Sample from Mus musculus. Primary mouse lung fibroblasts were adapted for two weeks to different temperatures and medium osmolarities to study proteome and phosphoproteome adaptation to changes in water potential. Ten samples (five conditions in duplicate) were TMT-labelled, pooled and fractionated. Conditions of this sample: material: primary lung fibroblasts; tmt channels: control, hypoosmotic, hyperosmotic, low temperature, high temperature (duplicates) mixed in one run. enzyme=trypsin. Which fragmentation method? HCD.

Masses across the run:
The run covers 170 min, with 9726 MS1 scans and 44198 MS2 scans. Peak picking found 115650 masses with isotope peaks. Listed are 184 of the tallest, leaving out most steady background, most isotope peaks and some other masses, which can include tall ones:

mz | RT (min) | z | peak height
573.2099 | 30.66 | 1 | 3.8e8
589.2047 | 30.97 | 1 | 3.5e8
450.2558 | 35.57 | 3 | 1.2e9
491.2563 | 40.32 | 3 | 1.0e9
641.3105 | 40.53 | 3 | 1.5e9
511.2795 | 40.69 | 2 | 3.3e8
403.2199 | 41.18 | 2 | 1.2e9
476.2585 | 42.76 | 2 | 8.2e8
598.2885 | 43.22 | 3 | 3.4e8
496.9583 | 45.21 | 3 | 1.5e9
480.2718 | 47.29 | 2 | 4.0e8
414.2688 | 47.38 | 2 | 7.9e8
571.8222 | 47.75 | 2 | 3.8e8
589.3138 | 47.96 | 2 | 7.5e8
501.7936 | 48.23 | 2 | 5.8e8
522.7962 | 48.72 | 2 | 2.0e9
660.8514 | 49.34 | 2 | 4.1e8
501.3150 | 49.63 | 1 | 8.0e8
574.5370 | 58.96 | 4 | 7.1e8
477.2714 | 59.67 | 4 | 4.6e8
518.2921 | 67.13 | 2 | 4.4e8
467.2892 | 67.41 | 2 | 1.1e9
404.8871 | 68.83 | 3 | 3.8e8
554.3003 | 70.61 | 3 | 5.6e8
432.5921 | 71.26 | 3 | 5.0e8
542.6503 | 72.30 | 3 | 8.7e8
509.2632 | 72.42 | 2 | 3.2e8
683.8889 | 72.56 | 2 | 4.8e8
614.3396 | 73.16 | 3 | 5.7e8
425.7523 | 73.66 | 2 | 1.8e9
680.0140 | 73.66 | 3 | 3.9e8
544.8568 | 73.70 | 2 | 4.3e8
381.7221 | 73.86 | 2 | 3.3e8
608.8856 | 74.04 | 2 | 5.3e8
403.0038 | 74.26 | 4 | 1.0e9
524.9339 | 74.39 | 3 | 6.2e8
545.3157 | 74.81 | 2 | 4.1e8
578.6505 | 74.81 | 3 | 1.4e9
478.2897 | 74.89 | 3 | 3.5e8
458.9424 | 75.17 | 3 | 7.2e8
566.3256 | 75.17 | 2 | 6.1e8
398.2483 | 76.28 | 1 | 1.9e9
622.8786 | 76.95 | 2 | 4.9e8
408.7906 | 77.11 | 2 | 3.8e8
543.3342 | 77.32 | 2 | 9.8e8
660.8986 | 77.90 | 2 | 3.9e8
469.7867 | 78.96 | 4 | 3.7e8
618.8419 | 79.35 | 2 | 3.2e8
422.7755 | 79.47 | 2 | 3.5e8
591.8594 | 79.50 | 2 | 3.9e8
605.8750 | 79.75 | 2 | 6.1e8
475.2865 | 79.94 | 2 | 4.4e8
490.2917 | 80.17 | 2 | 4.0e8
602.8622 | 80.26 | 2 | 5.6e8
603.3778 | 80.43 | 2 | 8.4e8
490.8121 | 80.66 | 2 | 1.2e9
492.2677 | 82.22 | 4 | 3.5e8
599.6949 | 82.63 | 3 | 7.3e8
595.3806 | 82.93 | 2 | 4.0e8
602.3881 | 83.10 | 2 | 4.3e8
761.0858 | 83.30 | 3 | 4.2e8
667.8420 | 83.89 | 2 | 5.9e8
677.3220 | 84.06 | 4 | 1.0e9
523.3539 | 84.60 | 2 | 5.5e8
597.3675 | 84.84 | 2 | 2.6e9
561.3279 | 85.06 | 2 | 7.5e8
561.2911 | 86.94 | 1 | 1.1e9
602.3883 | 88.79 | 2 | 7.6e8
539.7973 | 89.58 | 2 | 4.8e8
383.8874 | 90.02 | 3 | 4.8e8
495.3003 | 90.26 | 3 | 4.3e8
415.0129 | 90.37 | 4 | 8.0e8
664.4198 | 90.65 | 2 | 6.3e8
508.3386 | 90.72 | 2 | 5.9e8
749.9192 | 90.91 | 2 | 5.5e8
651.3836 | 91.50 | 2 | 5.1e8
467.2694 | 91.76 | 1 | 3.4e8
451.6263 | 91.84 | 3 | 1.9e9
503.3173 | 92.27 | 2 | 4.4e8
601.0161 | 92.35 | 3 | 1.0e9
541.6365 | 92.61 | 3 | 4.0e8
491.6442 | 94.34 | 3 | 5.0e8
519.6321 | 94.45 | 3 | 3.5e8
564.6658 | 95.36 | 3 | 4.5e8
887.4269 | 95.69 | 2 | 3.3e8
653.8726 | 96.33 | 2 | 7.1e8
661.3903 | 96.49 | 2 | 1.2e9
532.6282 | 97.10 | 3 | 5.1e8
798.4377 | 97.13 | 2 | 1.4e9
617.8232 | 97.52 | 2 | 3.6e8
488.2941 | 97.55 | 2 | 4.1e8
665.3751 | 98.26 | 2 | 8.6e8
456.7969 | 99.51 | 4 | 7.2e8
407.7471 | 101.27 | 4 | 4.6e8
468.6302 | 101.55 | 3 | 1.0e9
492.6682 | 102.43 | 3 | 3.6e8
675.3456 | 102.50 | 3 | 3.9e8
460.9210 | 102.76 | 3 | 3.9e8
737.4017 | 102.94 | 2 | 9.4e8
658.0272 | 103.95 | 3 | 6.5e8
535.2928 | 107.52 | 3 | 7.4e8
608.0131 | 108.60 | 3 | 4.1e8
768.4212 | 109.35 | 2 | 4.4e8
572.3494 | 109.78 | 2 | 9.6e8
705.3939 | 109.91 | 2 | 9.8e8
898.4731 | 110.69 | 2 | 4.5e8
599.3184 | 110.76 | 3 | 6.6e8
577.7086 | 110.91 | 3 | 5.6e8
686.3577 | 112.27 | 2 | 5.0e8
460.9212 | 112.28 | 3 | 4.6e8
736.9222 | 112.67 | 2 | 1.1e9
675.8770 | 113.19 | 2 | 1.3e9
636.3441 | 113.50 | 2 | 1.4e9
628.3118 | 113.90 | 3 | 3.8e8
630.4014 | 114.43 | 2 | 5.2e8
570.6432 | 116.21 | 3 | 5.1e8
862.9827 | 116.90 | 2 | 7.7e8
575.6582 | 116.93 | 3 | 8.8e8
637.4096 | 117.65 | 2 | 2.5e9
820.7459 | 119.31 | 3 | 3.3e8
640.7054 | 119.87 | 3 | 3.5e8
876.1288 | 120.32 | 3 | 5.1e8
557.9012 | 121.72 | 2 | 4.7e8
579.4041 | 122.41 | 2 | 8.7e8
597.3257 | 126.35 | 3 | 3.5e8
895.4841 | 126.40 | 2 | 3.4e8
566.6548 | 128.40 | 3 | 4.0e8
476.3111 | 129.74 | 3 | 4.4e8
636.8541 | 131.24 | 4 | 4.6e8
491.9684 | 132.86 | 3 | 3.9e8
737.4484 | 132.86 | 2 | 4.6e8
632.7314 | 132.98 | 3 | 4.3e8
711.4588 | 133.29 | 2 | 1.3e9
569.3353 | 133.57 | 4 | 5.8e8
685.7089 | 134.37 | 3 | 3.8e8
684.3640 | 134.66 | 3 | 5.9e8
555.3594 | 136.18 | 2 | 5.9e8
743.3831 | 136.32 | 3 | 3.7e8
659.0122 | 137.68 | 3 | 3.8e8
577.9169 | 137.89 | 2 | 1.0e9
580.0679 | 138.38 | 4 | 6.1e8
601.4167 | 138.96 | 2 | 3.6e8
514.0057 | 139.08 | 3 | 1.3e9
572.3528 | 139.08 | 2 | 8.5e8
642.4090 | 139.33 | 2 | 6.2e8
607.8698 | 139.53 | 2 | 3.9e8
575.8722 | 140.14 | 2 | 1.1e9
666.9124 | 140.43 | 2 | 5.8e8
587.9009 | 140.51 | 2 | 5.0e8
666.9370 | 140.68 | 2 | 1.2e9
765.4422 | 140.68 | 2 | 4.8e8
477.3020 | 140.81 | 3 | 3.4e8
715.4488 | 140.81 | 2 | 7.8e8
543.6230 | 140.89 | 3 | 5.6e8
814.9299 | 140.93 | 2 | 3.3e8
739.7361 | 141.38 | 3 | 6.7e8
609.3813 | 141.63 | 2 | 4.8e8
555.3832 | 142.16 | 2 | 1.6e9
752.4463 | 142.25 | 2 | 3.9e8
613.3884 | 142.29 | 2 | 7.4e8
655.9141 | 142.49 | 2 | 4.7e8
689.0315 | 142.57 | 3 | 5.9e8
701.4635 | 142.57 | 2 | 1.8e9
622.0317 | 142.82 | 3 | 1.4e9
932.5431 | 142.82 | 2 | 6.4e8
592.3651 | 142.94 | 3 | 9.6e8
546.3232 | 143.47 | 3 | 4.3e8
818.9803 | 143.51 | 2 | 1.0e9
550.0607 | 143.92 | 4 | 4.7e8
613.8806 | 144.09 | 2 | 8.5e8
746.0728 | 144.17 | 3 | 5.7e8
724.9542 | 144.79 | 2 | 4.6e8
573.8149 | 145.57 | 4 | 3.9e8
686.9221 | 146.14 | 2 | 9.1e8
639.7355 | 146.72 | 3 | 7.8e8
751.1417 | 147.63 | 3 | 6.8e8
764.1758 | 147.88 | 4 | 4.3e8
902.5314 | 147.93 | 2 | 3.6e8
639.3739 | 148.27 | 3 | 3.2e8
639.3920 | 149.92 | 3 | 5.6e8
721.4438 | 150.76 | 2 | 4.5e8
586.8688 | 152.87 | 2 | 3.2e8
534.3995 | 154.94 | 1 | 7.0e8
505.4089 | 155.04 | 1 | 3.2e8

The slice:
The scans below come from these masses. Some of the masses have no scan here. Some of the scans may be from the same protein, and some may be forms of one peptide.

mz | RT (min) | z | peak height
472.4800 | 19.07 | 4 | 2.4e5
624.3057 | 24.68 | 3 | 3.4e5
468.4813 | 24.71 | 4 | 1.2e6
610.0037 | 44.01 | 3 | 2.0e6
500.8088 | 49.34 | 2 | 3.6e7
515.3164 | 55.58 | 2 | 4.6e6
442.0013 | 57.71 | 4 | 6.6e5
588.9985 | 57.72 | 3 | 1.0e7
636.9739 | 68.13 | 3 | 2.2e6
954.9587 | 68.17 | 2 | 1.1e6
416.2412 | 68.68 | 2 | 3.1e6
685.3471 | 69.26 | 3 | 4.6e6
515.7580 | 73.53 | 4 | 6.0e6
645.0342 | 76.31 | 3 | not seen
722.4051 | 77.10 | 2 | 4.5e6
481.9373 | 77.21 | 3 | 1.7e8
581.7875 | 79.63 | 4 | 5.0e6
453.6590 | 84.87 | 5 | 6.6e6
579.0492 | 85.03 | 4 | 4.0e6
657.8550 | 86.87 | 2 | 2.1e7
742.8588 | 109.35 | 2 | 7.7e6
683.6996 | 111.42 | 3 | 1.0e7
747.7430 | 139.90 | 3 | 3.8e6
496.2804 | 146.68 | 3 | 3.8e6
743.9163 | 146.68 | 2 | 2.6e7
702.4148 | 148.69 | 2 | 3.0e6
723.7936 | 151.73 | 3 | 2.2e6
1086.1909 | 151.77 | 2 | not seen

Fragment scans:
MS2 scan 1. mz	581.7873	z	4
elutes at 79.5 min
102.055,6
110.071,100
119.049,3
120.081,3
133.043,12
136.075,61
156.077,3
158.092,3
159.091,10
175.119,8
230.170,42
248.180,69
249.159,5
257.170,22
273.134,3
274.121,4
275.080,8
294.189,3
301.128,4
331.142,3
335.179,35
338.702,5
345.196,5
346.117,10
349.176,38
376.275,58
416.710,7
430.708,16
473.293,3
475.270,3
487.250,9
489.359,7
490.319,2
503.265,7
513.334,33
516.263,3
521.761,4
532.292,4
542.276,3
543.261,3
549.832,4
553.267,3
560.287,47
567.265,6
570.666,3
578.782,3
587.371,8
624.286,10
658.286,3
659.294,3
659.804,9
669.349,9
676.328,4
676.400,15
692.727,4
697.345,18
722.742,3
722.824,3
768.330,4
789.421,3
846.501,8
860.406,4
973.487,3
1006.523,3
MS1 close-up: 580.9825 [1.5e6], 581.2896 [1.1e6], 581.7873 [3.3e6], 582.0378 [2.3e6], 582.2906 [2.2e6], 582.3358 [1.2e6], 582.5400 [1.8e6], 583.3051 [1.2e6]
What each peak is: 376.275: y1+ | 513.334: y2+ | 257.170: y2++ | 676.400: y3+ | 338.702: y3++ | 846.501: y5+ | 1006.523: y6+ | 676.328: y9++ | 345.196: b1+ | 503.265: b3+ | 560.287: b4+ | 697.345: b5+ | 349.176: b5++ | 860.406: b6+ | 430.708: b6++ | 973.487: b7+ | 487.250: b7++ | 567.265: b8++ | 624.286: b9++ | 659.804: b10++ | 768.330: b12++ | 542.276: b4-H2O+ | 475.270: a3+ | 532.292: a4+ | 669.349: a5+ | 273.134: int HY-CO | 274.121: int LC(+57.02) | 275.080: int C(+57.02)N | 301.128: int HY | 331.142: int C(+57.02)GL | 346.117: int C(+57.02)NA | 110.071: Imm-H | 133.043: Imm-C(cam) | 136.075: Imm-Y | 230.170: intact tag
Sequences that fit: {"(+229.16)-DGTGHYLC(+57.02)NAC(+57.02)GLYHK(+229.16)": "99%"}

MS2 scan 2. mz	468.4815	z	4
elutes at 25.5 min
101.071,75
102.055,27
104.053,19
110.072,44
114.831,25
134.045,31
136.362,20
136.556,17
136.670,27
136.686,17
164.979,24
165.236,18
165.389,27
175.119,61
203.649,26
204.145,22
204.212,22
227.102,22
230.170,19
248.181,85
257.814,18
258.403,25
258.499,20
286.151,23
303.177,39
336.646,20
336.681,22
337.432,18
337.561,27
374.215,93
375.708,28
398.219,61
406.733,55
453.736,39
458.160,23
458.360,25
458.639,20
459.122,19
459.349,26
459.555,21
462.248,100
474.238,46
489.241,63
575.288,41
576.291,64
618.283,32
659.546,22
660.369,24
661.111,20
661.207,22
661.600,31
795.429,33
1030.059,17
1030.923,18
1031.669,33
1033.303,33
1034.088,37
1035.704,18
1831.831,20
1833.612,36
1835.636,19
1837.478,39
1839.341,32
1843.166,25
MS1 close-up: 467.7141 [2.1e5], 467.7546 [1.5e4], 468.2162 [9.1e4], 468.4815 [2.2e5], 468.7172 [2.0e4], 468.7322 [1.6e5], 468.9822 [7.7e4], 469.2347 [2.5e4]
What each peak is: 175.119: y1+ | 303.177: y2+ | 374.215: y3+ | 489.241: y4+ | 618.283: y5+ | 795.429: b5+ | 398.219: b5++ | 462.248: b6++ | 286.151: y2-NH3+ | 453.736: b6-NH3++ | 101.071: Imm-Q | 102.055: Imm-E | 104.053: Imm-M | 110.072: Imm-H | 230.170: intact tag
Sequences that fit: {"(+229.16)-QSVNHQMAQEDAQR": "99%"}

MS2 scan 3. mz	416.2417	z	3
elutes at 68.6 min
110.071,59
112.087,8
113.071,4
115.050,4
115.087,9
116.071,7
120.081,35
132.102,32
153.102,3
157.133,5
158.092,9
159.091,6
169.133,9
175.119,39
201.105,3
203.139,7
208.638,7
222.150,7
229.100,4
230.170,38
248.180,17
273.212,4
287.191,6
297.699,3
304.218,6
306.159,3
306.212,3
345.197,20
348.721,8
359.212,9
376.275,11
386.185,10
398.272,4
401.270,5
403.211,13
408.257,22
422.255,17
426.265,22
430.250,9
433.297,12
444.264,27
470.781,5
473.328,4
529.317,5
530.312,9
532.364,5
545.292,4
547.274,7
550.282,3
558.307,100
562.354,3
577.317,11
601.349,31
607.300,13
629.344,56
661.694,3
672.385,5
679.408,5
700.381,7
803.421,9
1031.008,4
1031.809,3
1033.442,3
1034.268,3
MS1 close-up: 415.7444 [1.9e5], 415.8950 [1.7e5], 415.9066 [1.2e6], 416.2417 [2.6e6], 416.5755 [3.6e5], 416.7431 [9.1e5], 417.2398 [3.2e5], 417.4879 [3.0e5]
What each peak is: 175.119: y1+ | 306.159: y2+ | 403.211: y3+ | 550.282: y4+ | 607.300: y5+ | 803.421: y7+ | 287.191: b1+ | 222.150: b2++ | 348.721: b5++ | 422.255: b6++ | 470.781: b7++ | 158.092: y1-NH3+ | 386.185: y3-NH3+ | 426.265: b2-NH3+ | 679.408: b5-NH3+ | 112.087: Imm-R-NH3 | 120.081: Imm-F | 230.170: intact tag
Sequences that fit: {"(+229.16)-GRPVGFPMR at M+1": "99%"}

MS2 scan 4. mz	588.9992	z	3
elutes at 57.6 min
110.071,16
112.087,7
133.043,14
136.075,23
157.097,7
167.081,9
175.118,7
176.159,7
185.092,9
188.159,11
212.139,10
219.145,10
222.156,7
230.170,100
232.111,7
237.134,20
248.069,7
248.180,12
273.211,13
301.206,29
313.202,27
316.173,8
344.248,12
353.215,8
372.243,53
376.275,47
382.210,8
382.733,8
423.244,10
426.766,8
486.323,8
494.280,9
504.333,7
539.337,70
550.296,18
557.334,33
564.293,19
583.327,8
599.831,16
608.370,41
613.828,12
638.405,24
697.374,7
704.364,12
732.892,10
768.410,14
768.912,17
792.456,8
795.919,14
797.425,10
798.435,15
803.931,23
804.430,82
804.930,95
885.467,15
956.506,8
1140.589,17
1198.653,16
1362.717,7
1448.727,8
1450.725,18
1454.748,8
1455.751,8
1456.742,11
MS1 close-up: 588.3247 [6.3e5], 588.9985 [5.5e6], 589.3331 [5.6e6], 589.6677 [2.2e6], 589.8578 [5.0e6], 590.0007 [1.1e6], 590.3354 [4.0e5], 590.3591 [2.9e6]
What each peak is: 376.275: y1+ | 539.337: y2+ | 638.405: y3+ | 798.435: y4+ | 885.467: y5+ | 956.506: y6+ | 1140.589: y8+ | 697.374: y10++ | 732.892: y11++ | 301.206: b1+ | 372.243: b2+ | 313.202: b4++ | 564.293: b9++ | 613.828: b10++ | 608.370: b4-NH3+ | 353.215: b5-NH3++ | 792.456: b6-NH3+ | 273.211: a1+ | 344.248: a2+ | 583.327: prec-NH3+++ | 112.087: Imm-R-NH3 | 133.043: Imm-C(cam) | 136.075: Imm-Y | 230.170: intact tag
Sequences that fit: {"(+229.16)-AAPRPSASC(+57.02)VYK(+229.16)": "99%"}

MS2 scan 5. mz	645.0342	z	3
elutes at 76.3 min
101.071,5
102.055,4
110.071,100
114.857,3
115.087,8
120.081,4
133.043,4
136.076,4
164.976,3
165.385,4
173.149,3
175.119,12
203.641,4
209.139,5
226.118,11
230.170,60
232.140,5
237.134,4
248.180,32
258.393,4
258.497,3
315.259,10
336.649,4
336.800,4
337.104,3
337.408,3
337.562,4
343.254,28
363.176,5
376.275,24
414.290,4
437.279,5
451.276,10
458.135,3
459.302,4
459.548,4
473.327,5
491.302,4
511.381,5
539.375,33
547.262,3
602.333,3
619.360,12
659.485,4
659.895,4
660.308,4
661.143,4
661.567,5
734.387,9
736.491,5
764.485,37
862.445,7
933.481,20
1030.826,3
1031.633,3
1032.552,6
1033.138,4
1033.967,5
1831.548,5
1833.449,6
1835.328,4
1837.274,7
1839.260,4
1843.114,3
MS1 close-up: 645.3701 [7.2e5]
What each peak is: 376.275: y1+ | 491.302: y2+ | 619.360: y3+ | 734.387: y4+ | 862.445: y5+ | 933.481: y6+ | 1032.552: y7+ | 343.254: b1+ | 539.375: b3+ | 764.485: b5+ | 451.276: b6++ | 602.333: y3-NH3+ | 315.259: a1+ | 511.381: a3+ | 736.491: a5+ | 209.139: int HV-CO | 226.118: int PQ | 237.134: int HV | 363.176: int PQH | 101.071: Imm-Q | 110.071: Imm-H | 230.170: intact tag
Sequences that fit: {"(+229.16)-IPVPQHVAQDQDK(+229.16)": "99%"}

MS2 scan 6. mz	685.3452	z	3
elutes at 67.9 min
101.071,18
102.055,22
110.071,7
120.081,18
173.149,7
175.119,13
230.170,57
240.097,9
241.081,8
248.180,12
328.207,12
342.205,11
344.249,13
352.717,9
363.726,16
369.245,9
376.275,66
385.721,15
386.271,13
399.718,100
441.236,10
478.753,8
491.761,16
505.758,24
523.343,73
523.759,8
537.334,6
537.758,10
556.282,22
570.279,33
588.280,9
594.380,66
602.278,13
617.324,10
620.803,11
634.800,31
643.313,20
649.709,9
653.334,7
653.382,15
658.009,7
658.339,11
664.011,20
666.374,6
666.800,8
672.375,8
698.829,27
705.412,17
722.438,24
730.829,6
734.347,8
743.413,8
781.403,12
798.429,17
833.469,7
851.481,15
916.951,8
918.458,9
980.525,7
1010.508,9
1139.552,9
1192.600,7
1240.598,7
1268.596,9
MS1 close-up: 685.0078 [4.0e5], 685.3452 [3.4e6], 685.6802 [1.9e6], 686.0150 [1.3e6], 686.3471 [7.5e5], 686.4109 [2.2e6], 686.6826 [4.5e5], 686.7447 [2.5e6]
What each peak is: 376.275: y1+ | 523.343: y2+ | 594.380: y3+ | 722.438: y4+ | 851.481: y5+ | 980.525: y6+ | 386.271: b1+ | 342.205: b4++ | 798.429: b5+ | 399.718: b5++ | 537.758: b7++ | 602.278: b8++ | 666.800: b9++ | 730.829: b10++ | 705.412: y4-NH3+ | 833.469: y5-H2O+ | 1192.600: y8-CH4SO+ | 537.334: b3-NH3+ | 666.374: b4-NH3+ | 781.403: b5-NH3+ | 1010.508: b7-CH4SO+ | 1139.552: b8-CH4SO+ | 1268.596: b9-CH4SO+ | 664.011: prec-CH4SO+++ | 101.071: Imm-Q | 102.055: Imm-E | 120.081: Imm-F | 230.170: intact tag
Sequences that fit: {"(+229.16)-RPAEDM(+15.99)EEEQAFK(+229.16)": "99%"}

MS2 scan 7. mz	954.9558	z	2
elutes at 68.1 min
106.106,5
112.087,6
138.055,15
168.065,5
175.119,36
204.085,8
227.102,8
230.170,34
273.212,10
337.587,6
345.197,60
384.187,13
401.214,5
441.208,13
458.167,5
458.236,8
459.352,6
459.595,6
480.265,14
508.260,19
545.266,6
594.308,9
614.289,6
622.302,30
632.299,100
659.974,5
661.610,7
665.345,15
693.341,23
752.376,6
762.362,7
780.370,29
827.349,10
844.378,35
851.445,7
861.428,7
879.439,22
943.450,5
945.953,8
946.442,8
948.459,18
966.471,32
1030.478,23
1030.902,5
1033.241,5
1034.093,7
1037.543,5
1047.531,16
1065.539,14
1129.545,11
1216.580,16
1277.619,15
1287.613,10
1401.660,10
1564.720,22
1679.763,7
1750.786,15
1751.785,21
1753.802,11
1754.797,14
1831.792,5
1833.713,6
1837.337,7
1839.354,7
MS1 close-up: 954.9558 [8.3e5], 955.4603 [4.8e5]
What each peak is: 175.119: y1+ | 401.214: y3+ | 458.236: y4+ | 545.266: y5+ | 632.299: y6+ | 844.378: y8+ | 943.450: y9+ | 1030.478: y10+ | 1129.545: y11+ | 1216.580: y12+ | 1287.613: y13+ | 1401.660: y14+ | 1564.720: y15+ | 345.197: b1+ | 508.260: b2+ | 622.302: b3+ | 693.341: b4+ | 780.370: b5+ | 879.439: b6+ | 966.471: b7+ | 1065.539: b8+ | 1277.619: b10+ | 384.187: y3-NH3+ | 441.208: y4-NH3+ | 614.289: y6-H2O+ | 827.349: y8-NH3+ | 762.362: b5-H2O+ | 861.428: b6-H2O+ | 948.459: b7-H2O+ | 1047.531: b8-H2O+ | 480.265: a2+ | 594.308: a3+ | 665.345: a4+ | 752.376: a5+ | 851.445: a6+ | 1037.543: a8+ | 945.953: prec-H2O++ | 946.442: prec-NH3++ | 227.102: int PE | 112.087: Imm-R-NH3 | 230.170: intact tag
Sequences that fit: {"(+229.16)-DYNASVSVPDSSGPER": "99%"}

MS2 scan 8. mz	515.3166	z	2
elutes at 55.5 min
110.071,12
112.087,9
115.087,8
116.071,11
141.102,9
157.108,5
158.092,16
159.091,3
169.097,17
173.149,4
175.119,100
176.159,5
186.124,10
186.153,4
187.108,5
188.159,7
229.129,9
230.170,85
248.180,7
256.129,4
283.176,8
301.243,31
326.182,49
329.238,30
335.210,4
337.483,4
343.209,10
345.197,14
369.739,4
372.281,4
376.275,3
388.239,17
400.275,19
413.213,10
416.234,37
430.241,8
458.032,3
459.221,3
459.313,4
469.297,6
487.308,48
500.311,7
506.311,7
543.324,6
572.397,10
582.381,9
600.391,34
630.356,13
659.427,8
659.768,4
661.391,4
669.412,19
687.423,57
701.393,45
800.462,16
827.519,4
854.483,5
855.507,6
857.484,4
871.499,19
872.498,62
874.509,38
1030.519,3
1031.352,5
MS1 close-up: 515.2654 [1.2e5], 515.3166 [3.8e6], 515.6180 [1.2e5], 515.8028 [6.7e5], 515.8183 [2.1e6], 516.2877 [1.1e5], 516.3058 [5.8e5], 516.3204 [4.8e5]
What each peak is: 175.119: y1+ | 343.209: y3+ | 430.241: y4+ | 543.324: y5+ | 630.356: y6+ | 701.393: y7+ | 329.238: b1+ | 400.275: b2+ | 487.308: b3+ | 600.391: b4+ | 687.423: b5+ | 855.507: b7+ | 157.108: y1-H2O+ | 158.092: y1-NH3+ | 229.129: y2-NH3+ | 326.182: y3-NH3+ | 413.213: y4-NH3+ | 469.297: b3-H2O+ | 582.381: b4-H2O+ | 669.412: b5-H2O+ | 301.243: a1+ | 372.281: a2+ | 459.313: a3+ | 572.397: a4+ | 659.427: a5+ | 827.519: a7+ | 506.311: prec-H2O++ | 141.102: int PA-CO | 169.097: int PA | 256.129: int SPA | 112.087: Imm-R-NH3 | 230.170: intact tag
Sequences that fit: {"(+229.16)-VASLSPAR": "99%"}

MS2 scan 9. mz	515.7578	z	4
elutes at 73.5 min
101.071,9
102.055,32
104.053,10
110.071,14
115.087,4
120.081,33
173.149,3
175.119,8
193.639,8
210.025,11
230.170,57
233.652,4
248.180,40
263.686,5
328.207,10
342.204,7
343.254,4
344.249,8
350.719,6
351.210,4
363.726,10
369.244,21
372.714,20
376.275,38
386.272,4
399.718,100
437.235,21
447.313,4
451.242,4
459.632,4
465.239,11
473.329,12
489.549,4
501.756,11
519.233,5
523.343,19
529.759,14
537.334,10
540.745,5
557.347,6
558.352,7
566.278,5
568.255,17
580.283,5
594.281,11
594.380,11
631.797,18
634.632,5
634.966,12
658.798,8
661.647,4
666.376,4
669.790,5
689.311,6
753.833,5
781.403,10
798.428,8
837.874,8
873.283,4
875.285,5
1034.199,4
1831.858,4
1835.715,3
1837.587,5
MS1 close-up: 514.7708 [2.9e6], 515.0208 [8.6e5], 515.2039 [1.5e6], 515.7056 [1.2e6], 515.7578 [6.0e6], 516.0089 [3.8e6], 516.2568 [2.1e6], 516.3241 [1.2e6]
Compared with scan 6, the neutral mass is about 5.99 Da heavier. Recurring here: that scan's b1+, b4++, b5+, b5++, y1+, y2+ and y3+. Shifted by that mass, divided by the ion's charge: that scan's b9++ to 669.790.
What each peak is: 376.275: y1+ | 523.343: y2+ | 594.380: y3+ | 437.235: y5++ | 501.756: y6++ | 566.278: y7++ | 631.797: y8++ | 689.311: y9++ | 753.833: y10++ | 837.874: y12++ | 386.272: b1+ | 193.639: b1++ | 342.204: b4++ | 798.428: b5+ | 399.718: b5++ | 465.239: b6++ | 529.759: b7++ | 594.281: b8++ | 669.790: b9++ | 233.652: b2-NH3++ | 537.334: b3-NH3+ | 666.376: b4-NH3+ | 781.403: b5-NH3+ | 101.071: Imm-Q | 102.055: Imm-E | 104.053: Imm-M | 120.081: Imm-F | 230.170: intact tag
Sequences that fit: {"(+229.16)-RPAEDMEEEQAFK(+229.16) with a sodium ion in place of a proton (+21.982 Da); the site is not settled": "90%"}

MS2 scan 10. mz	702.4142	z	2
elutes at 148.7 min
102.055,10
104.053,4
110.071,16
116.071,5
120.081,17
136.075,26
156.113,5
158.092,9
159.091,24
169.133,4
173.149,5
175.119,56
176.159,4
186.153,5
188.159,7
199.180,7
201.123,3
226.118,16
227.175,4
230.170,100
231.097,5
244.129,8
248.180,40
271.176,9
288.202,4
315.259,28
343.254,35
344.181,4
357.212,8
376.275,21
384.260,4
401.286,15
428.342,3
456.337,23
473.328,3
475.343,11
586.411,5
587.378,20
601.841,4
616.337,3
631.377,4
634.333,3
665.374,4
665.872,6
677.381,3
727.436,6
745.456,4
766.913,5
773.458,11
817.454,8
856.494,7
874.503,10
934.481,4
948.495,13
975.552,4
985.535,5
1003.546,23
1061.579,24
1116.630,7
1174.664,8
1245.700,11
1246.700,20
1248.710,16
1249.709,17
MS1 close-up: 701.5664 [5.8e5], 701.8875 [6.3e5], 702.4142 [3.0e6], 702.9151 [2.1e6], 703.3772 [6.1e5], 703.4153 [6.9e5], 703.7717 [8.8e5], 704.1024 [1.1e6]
What each peak is: 175.119: y1+ | 288.202: y2+ | 401.286: y3+ | 631.377: y5+ | 817.454: y6+ | 948.495: y7+ | 1061.579: y8+ | 343.254: b1+ | 456.337: b2+ | 587.378: b3+ | 773.458: b4+ | 874.503: b5+ | 1003.546: b6+ | 1116.630: b7+ | 158.092: y1-NH3+ | 271.176: y2-NH3+ | 384.260: y3-NH3+ | 856.494: b5-H2O+ | 985.535: b6-H2O+ | 315.259: a1+ | 428.342: a2+ | 975.552: a6+ | 199.180: int LI-CO | 227.175: int LI | 231.097: int TE | 344.181: int TEL | 102.055: Imm-E | 104.053: Imm-M | 159.091: Imm-W | 230.170: intact tag
Sequences that fit: {"(+229.16)-ILMWTELIR": "99%"}

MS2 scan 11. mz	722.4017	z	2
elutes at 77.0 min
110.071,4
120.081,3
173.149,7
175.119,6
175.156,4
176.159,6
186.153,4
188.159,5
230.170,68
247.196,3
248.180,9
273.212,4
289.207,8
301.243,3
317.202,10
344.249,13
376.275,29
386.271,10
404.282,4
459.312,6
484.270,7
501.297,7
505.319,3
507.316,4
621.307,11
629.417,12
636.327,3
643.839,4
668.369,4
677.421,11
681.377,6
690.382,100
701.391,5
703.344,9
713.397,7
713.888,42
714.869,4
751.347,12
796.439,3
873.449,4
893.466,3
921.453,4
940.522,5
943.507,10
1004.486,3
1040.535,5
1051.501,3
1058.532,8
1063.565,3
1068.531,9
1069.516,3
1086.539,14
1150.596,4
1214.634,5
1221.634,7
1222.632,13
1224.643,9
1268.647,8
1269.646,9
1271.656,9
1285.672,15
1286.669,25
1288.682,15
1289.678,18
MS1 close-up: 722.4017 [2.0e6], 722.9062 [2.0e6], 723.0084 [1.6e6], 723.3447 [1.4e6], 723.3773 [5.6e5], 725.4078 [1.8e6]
What each peak is: 376.275: y1+ | 505.319: y2+ | 796.439: y5+ | 943.507: y6+ | 1058.532: y7+ | 386.271: b1+ | 501.297: b2+ | 1068.531: b7+ | 484.270: b2-NH3+ | 1051.501: b7-NH3+ | 1040.535: a7+ | 713.397: prec-H2O++ | 713.888: prec-NH3++ | 120.081: Imm-F | 230.170: intact tag
Sequences that fit: {"(+229.16)-RDFGSFEK(+229.16)": "98%"}

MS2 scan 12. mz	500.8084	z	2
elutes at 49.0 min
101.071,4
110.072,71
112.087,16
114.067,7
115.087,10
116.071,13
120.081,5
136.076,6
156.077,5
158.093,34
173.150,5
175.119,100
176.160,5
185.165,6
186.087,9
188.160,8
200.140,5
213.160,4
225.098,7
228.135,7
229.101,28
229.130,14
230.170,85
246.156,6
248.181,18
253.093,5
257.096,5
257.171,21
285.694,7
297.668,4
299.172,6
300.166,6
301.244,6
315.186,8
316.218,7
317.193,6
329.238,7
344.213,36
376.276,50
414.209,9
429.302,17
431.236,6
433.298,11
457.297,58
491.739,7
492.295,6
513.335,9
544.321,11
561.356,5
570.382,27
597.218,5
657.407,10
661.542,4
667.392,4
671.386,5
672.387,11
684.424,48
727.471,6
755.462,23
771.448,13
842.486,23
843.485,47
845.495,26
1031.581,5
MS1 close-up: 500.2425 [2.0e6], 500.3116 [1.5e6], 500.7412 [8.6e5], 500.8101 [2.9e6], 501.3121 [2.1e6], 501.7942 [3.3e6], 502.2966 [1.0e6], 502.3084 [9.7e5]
What each peak is: 175.119: y1+ | 246.156: y2+ | 317.193: y3+ | 431.236: y4+ | 544.321: y5+ | 657.407: y6+ | 344.213: b1+ | 457.297: b2+ | 570.382: b3+ | 684.424: b4+ | 755.462: b5+ | 158.093: y1-NH3+ | 229.130: y2-NH3+ | 300.166: y3-NH3+ | 414.209: y4-NH3+ | 667.392: b4-NH3+ | 316.218: a1+ | 429.302: a2+ | 727.471: a5+ | 492.295: prec-NH3++ | 186.087: int NA | 200.140: int IN-CO | 228.135: int IN | 299.172: int INA | 112.087: Imm-R-NH3 | 230.170: intact tag
Sequences that fit: {"(+229.16)-NIINAAR": "99%"}

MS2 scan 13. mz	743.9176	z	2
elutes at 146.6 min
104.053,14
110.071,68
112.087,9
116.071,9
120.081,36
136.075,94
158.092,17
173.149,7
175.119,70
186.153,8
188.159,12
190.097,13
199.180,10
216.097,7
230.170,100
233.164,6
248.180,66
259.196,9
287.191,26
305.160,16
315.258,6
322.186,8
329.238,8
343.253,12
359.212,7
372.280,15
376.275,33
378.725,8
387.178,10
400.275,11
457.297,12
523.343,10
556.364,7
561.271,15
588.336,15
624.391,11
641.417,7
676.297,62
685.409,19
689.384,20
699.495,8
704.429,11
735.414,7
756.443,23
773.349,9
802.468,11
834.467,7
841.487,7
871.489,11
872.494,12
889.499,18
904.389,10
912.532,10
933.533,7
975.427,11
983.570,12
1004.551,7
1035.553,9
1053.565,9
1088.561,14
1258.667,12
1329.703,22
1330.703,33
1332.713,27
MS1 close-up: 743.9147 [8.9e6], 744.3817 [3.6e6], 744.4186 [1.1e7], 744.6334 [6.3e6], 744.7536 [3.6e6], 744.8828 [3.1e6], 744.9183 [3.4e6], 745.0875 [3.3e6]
What each peak is: 175.119: y1+ | 322.186: y2+ | 287.191: b1+ | 400.275: b2+ | 457.297: b3+ | 588.336: b4+ | 689.384: b5+ | 802.468: b6+ | 889.499: b7+ | 158.092: y1-NH3+ | 305.160: y2-NH3+ | 871.489: b7-H2O+ | 259.196: a1+ | 372.280: a2+ | 104.053: Imm-M | 112.087: Imm-R-NH3 | 120.081: Imm-F | 136.075: Imm-Y | 230.170: intact tag | 872.494: b7-H2O+ 13C
Sequences that fit: {"(+229.16)-GLGMTLSYLFR": "99%"}

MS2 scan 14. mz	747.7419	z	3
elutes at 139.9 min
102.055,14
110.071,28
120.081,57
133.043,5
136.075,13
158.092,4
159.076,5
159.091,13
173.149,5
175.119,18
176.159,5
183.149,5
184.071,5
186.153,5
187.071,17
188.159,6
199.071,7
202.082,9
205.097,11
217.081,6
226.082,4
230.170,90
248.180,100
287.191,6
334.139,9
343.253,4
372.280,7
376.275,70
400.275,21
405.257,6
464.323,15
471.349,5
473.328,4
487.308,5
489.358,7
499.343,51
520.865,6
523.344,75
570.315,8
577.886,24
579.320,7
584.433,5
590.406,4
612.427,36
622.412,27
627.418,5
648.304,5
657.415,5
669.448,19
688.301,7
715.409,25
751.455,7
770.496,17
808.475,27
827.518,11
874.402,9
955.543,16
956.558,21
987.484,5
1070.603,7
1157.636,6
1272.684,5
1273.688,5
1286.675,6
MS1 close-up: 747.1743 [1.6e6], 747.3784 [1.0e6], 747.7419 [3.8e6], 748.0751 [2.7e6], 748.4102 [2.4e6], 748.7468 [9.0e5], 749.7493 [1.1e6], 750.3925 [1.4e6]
What each peak is: 376.275: y1+ | 523.344: y2+ | 622.412: y3+ | 751.455: y4+ | 808.475: y5+ | 955.543: y6+ | 287.191: b1+ | 400.275: b2+ | 499.343: b3+ | 612.427: b4+ | 669.448: b5+ | 770.496: b6+ | 827.518: b7+ | 956.558: b8+ | 1070.603: b9+ | 1157.636: b10+ | 1286.675: b11+ | 372.280: a2+ | 471.349: a3+ | 584.433: a4+ | 159.076: int GT | 184.071: int NS-H2O | 187.071: int GE | 199.071: int SE-H2O | 202.082: int NS | 205.097: int FG | 217.081: int SE | 334.139: int EFG | 102.055: Imm-E | 120.081: Imm-F | 230.170: intact tag
Sequences that fit: {"(+229.16)-GIVIGTGENSEFGEVFK(+229.16)": "99%"}

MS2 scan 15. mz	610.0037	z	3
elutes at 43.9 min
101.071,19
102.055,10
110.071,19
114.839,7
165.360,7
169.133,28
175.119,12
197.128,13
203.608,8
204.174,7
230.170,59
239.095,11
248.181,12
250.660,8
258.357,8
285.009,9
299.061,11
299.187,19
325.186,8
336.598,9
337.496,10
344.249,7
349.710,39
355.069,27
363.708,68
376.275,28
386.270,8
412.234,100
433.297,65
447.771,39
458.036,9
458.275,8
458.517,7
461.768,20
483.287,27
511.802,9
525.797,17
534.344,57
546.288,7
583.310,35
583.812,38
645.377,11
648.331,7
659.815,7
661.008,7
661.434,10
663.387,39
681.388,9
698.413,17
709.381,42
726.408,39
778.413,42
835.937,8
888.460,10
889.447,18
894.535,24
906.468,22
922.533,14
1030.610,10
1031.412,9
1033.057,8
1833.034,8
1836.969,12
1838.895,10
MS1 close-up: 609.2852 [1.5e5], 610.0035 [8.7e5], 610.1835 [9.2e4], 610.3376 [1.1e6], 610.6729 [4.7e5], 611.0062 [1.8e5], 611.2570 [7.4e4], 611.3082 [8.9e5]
What each peak is: 376.275: y1+ | 433.297: y2+ | 534.344: y3+ | 663.387: y4+ | 778.413: y5+ | 906.468: y6+ | 386.270: b1+ | 250.660: b3++ | 299.187: b4++ | 726.408: b5+ | 363.708: b5++ | 412.234: b6++ | 922.533: b7+ | 461.768: b7++ | 525.797: b8++ | 583.310: b9++ | 645.377: y4-H2O+ | 888.460: y6-H2O+ | 889.447: y6-NH3+ | 483.287: b3-NH3+ | 709.381: b5-NH3+ | 698.413: a5+ | 894.535: a7+ | 169.133: int PV-CO | 197.128: int PV | 325.186: int PVQ | 101.071: Imm-Q | 102.055: Imm-E | 230.170: intact tag | 583.812: b9++ 13C
Sequences that fit: {"(+229.16)-RGGPEPVQDETGK(+229.16)": "99%"}

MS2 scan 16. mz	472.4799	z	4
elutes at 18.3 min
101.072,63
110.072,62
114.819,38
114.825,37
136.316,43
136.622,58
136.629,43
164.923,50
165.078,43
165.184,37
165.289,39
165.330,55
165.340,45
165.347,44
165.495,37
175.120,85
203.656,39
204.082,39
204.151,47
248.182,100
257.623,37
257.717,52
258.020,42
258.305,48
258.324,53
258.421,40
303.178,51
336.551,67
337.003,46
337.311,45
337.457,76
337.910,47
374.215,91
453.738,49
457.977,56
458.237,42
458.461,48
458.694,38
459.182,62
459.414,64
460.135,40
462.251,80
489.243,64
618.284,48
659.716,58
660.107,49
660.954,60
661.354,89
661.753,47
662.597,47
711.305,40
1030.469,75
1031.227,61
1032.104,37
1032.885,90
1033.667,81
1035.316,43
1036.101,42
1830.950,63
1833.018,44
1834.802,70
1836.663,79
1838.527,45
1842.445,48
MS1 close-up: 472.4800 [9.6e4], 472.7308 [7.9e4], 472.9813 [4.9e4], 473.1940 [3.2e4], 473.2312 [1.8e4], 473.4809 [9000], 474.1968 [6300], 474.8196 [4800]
Against scan 2, this peptide measures about 15.99 Da heavier. The peaks in common include scan 2's b6++, y1+, y2+, y3+, y4+ and y5+.
What each peak is: 175.120: y1+ | 303.178: y2+ | 374.215: y3+ | 489.243: y4+ | 618.284: y5+ | 462.251: b6++ | 453.738: b6-NH3++ | 101.072: Imm-Q | 110.072: Imm-H
Sequences that fit: {"(+229.16)-QSVNHQM(+15.99)AQEDAQR": "90%"}

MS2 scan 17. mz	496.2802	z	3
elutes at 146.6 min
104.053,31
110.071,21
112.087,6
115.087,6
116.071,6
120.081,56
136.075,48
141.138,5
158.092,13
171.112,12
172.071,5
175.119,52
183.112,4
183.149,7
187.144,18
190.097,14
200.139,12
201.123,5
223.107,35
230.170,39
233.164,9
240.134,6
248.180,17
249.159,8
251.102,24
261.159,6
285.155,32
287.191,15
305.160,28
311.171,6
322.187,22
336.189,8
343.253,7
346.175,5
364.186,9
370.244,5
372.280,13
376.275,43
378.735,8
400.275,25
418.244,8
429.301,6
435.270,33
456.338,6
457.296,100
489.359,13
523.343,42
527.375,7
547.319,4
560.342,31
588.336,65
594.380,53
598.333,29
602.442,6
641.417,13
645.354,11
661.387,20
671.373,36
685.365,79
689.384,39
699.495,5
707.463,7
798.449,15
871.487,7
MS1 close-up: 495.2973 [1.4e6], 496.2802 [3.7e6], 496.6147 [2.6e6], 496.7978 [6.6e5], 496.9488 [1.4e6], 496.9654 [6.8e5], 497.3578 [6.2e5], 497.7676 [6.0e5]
The same neutral mass as scan 13, in a different charge state and at about the same time. Shared peaks include that scan's b1+, b2+, b3+, b4+, b5+, y1+ and y2+.
What each peak is: 175.119: y1+ | 322.187: y2+ | 435.270: y3+ | 598.333: y4+ | 685.365: y5+ | 798.449: y6+ | 287.191: b1+ | 400.275: b2+ | 457.296: b3+ | 588.336: b4+ | 689.384: b5+ | 158.092: y1-NH3+ | 305.160: y2-NH3+ | 418.244: y3-NH3+ | 671.373: b5-H2O+ | 871.487: b7-H2O+ | 372.280: a2+ | 429.301: a3+ | 560.342: a4+ | 661.387: a5+ | 171.112: int LG | 183.112: int LS-H2O | 201.123: int LS | 223.107: int SY-CO | 233.164: int LF-CO | 251.102: int SY | 261.159: int LF | 346.175: int LSY-H2O | 364.186: int LSY | 104.053: Imm-M | 112.087: Imm-R-NH3 | 120.081: Imm-F | 136.075: Imm-Y | 230.170: intact tag
Sequences that fit: {"(+229.16)-GLGMTLSYLFR": "99%"}

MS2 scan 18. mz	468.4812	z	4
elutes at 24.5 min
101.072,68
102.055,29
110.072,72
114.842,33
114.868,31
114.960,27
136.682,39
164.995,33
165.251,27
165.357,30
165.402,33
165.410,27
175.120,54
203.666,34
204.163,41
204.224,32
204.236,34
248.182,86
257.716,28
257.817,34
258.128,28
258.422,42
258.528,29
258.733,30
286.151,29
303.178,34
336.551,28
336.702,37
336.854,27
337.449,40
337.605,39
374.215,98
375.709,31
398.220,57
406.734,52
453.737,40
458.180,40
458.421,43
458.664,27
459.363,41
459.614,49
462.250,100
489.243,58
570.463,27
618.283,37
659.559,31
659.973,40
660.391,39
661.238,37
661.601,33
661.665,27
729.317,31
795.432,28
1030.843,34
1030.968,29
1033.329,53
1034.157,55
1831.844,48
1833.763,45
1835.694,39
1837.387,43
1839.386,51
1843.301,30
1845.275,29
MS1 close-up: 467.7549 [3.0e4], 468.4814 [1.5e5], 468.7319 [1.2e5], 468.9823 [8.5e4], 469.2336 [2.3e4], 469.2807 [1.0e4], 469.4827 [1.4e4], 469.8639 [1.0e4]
Same precursor as scan 2. Shared peaks include that scan's b5+, b5++, b6++, y1+, y2+, y3+, y4+ and y5+.
What each peak is: 175.120: y1+ | 303.178: y2+ | 374.215: y3+ | 489.243: y4+ | 618.283: y5+ | 795.432: b5+ | 398.220: b5++ | 462.250: b6++ | 286.151: y2-NH3+ | 729.317: y6-NH3+ | 453.737: b6-NH3++ | 101.072: Imm-Q | 102.055: Imm-E | 110.072: Imm-H
Sequences that fit: {"(+229.16)-QSVNHQMAQEDAQR": "99%"}

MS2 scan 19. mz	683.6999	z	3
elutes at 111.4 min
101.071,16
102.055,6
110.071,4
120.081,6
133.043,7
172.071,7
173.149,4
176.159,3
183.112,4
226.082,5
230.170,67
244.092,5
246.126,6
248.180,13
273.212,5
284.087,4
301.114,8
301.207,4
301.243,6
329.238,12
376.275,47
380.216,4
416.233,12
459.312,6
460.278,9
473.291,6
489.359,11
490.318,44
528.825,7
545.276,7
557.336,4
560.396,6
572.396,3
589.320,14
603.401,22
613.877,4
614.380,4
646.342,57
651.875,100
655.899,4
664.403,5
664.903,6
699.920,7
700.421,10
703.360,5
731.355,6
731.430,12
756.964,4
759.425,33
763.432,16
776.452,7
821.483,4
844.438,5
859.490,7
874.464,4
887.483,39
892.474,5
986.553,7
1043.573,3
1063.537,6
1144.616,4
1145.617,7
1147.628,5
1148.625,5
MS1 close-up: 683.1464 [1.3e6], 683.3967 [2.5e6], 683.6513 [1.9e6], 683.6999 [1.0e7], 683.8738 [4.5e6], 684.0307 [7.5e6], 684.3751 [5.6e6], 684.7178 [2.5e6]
What each peak is: 376.275: y1+ | 490.318: y2+ | 603.401: y3+ | 763.432: y4+ | 892.474: y5+ | 1063.537: y7+ | 329.238: b1+ | 460.278: b2+ | 589.320: b3+ | 646.342: b4+ | 759.425: b5+ | 887.483: b6+ | 986.553: b7+ | 1043.573: b8+ | 473.291: y2-NH3+ | 874.464: y5-H2O+ | 301.243: a1+ | 731.430: a5+ | 859.490: a6+ | 172.071: int GN | 226.082: int NE-H2O | 244.092: int NE | 301.114: int GNE | 101.071: Imm-Q | 102.055: Imm-E | 133.043: Imm-C(cam) | 230.170: intact tag
Sequences that fit: {"(+229.16)-VMEGLQVGNEC(+57.02)LNK(+229.16)": "99%"}

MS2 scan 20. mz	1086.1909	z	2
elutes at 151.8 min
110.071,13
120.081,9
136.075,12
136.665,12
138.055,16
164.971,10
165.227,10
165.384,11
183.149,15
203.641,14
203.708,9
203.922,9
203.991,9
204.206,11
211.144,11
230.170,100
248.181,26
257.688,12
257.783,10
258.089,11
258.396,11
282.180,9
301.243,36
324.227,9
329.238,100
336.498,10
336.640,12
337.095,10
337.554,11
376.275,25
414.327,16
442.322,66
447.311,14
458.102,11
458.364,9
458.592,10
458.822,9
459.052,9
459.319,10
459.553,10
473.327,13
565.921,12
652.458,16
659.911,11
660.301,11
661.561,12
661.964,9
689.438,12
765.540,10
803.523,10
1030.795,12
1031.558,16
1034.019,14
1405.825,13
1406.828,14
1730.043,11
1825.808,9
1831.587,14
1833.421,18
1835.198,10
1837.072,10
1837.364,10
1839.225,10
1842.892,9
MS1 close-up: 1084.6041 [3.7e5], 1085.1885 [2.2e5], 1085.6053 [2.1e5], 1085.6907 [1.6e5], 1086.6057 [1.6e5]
What each peak is: 376.275: y1+ | 447.311: y2+ | 689.438: y4+ | 329.238: b1+ | 442.322: b2+ | 652.458: b4+ | 765.540: b5+ | 301.243: a1+ | 414.327: a2+ | 282.180: int LPA | 324.227: int IPI | 136.075: Imm-Y | 230.170: intact tag
Sequences that fit: {"(+229.16)-VIPILPALSYALLEAK(+229.16) at M+2": "85%"}

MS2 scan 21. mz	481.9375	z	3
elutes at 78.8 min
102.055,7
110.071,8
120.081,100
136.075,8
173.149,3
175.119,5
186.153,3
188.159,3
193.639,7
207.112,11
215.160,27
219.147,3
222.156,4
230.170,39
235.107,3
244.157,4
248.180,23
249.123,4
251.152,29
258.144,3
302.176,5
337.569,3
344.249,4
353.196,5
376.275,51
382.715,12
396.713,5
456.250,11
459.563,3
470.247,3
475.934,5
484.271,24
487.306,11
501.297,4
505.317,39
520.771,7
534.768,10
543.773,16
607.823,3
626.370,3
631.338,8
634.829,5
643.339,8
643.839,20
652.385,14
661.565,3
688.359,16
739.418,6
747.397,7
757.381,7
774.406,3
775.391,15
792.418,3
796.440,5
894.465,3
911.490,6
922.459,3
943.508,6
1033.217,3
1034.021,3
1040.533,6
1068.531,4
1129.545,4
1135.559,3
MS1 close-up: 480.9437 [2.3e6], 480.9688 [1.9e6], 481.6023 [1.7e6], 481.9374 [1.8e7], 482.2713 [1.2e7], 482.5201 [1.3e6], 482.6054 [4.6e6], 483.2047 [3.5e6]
The same neutral mass as scan 11, at another charge, but 2 min later. Recurring here: scan 11's b2+, b7+, y1+, y2+, y5+ and y6+.
What each peak is: 376.275: y1+ | 505.317: y2+ | 652.385: y3+ | 739.418: y4+ | 796.440: y5+ | 943.508: y6+ | 193.639: b1++ | 501.297: b2+ | 251.152: b2++ | 353.196: b4++ | 792.418: b5+ | 396.713: b5++ | 470.247: b6++ | 1068.531: b7+ | 534.768: b7++ | 487.306: y2-H2O+ | 244.157: y2-H2O++ | 484.271: b2-NH3+ | 631.338: b3-NH3+ | 688.359: b4-NH3+ | 774.406: b5-H2O+ | 775.391: b5-NH3+ | 922.459: b6-NH3+ | 1040.533: a7+ | 475.934: prec-H2O+++ | 207.112: int SF-CO | 235.107: int SF | 102.055: Imm-E | 120.081: Imm-F | 230.170: intact tag
Sequences that fit: {"(+229.16)-RDFGSFEK(+229.16)": "99%"}

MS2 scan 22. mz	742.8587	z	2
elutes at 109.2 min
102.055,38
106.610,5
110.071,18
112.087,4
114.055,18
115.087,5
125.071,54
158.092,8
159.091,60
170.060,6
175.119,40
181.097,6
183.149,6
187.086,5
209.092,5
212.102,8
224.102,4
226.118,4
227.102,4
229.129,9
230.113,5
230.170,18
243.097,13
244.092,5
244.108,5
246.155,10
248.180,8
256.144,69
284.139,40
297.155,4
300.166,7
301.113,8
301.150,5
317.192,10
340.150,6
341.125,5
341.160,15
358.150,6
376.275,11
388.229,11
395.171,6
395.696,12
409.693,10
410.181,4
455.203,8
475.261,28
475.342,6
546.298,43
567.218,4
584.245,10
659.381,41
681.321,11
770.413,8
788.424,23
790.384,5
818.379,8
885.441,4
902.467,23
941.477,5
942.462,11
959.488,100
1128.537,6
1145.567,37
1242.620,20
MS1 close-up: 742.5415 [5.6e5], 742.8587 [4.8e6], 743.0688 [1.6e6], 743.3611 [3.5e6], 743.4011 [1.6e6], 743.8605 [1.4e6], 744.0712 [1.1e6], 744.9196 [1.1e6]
What each peak is: 175.119: y1+ | 246.155: y2+ | 317.192: y3+ | 388.229: y4+ | 475.261: y5+ | 546.298: y6+ | 659.381: y7+ | 788.424: y8+ | 902.467: y9+ | 959.488: y10+ | 1145.567: y11+ | 1242.620: y12+ | 114.055: b1+ | 243.097: b2+ | 340.150: b3+ | 158.092: y1-NH3+ | 229.129: y2-NH3+ | 300.166: y3-NH3+ | 770.413: y8-H2O+ | 885.441: y9-NH3+ | 941.477: y10-H2O+ | 942.462: y10-NH3+ | 1128.537: y11-NH3+ | 209.092: int EP-H2O | 212.102: int ASA-H2O | 227.102: int EP | 230.113: int ASA | 244.092: int NE | 244.108: int WG | 256.144: int PW-CO | 284.139: int PW | 301.113: int GNE | 301.150: int ASAA | 341.160: int PWG | 358.150: int WGN | 455.203: int PWGN | 584.245: int PWGNE | 102.055: Imm-E | 112.087: Imm-R-NH3 | 159.091: Imm-W
Sequences that fit: {"(+42.01)-AEPWGNELASAAAR": "99%"}

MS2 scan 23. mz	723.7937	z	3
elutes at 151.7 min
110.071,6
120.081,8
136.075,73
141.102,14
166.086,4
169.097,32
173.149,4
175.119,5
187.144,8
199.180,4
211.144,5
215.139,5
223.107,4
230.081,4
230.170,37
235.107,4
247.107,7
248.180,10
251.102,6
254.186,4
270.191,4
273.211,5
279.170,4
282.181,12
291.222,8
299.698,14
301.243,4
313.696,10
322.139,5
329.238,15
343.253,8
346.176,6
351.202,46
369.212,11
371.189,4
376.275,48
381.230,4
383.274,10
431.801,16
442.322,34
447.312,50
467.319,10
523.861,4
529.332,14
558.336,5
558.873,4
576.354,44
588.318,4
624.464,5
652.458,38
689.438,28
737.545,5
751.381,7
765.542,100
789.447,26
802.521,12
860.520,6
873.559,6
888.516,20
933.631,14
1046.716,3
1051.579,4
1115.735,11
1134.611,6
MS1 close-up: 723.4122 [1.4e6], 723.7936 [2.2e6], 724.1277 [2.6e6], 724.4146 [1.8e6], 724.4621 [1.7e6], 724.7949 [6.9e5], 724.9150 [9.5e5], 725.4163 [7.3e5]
What each peak is: 376.275: y1+ | 447.312: y2+ | 576.354: y3+ | 689.438: y4+ | 802.521: y5+ | 873.559: y6+ | 329.238: b1+ | 442.322: b2+ | 652.458: b4+ | 765.542: b5+ | 933.631: b7+ | 1046.716: b8+ | 1115.735: b9-H2O+ | 301.243: a1+ | 624.464: a4+ | 737.545: a5+ | 141.102: int PA-CO | 169.097: int PA | 211.144: int IP | 223.107: int SY-CO | 235.107: int YA | 251.102: int SY | 282.181: int LPA | 322.139: int SYA | 369.212: int PALS | 136.075: Imm-Y | 230.170: intact tag
Sequences that fit: {"(+229.16)-VIPILPALSYALLEAK(+229.16)": "99%"}

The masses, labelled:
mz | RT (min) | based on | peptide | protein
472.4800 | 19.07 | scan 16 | (+229.16)-QSVNHQM(+15.99)AQEDAQR | Anxa7
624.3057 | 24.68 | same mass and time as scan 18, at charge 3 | (+229.16)-QSVNHQMAQEDAQR | Anxa7
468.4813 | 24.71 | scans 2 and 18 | (+229.16)-QSVNHQMAQEDAQR | Anxa7
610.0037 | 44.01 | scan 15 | (+229.16)-RGGPEPVQDETGK(+229.16) | Sipa1
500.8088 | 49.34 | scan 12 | (+229.16)-NIINAAR | Synpo (or a close relative)
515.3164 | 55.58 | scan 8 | (+229.16)-VASLSPAR | Synpo (or a close relative)
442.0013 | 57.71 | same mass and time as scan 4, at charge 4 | (+229.16)-AAPRPSASC(+57.02)VYK(+229.16) | Ggcx
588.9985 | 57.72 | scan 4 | (+229.16)-AAPRPSASC(+57.02)VYK(+229.16) | Ggcx
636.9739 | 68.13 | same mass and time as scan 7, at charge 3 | (+229.16)-DYNASVSVPDSSGPER | Hnrnpk
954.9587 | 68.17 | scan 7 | (+229.16)-DYNASVSVPDSSGPER | Hnrnpk
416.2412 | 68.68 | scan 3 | (+229.16)-GRPVGFPMR at M+1 | Hnrnpk
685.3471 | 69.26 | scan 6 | (+229.16)-RPAEDM(+15.99)EEEQAFK(+229.16) | Hnrnpk
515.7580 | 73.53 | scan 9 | (+229.16)-RPAEDMEEEQAFK(+229.16) + a sodium ion in place of a proton (+21.982 Da) (site open) | Hnrnpk
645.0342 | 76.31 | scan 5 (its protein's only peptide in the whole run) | (+229.16)-IPVPQHVAQDQDK(+229.16) | Lars2 (rests on one peptide)
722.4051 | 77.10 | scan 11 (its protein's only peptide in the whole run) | (+229.16)-RDFGSFEK(+229.16) | Sod2 (rests on one peptide)
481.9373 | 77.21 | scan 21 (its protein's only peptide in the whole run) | (+229.16)-RDFGSFEK(+229.16) | Sod2 (rests on one peptide)
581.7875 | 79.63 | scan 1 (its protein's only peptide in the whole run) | (+229.16)-DGTGHYLC(+57.02)NAC(+57.02)GLYHK(+229.16) | Gata2 (or a close relative) (rests on one peptide)
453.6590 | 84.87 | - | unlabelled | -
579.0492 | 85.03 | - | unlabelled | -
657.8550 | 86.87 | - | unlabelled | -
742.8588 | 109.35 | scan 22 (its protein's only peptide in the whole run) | (+42.01)-AEPWGNELASAAAR | Cdkn2c (rests on one peptide)
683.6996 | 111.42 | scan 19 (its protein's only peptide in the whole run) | (+229.16)-VMEGLQVGNEC(+57.02)LNK(+229.16) | Chmp6 (rests on one peptide)
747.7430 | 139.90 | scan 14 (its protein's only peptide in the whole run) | (+229.16)-GIVIGTGENSEFGEVFK(+229.16) | Atp2c1 (rests on one peptide)
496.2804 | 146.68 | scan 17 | (+229.16)-GLGMTLSYLFR | Ndufs8
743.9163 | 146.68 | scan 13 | (+229.16)-GLGMTLSYLFR | Ndufs8
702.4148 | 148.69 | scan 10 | (+229.16)-ILMWTELIR | Ndufs8
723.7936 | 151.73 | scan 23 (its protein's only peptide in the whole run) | (+229.16)-VIPILPALSYALLEAK(+229.16) | Tasor2 (rests on one peptide)
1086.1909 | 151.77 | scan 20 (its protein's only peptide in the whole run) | (+229.16)-VIPILPALSYALLEAK(+229.16) at M+2 | Tasor2 (rests on one peptide)

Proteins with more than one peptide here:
- Scans 3, 6, 7 and 9: 3 peptides of Heterogeneous nuclear ribonucleoprotein K (Hnrnpk, P61979). These scans cover residues 22-34, 71-86 and 248-256 of its 463 residues.
- Scans 8 and 12: 2 peptides of Isoform 2 of Synaptopodin (Synpo, Q8CC35-2). These scans cover residues 522-529 and 765-771 of its 901 residues. Each could also come from a close relative.
- Scans 10, 13 and 17: 2 peptides of NADH dehydrogenase [ubiquinone] iron-sulfur protein 8, mitochondrial (Ndufs8, Q8K3J1). These scans cover residues 60-79 of its 212 residues.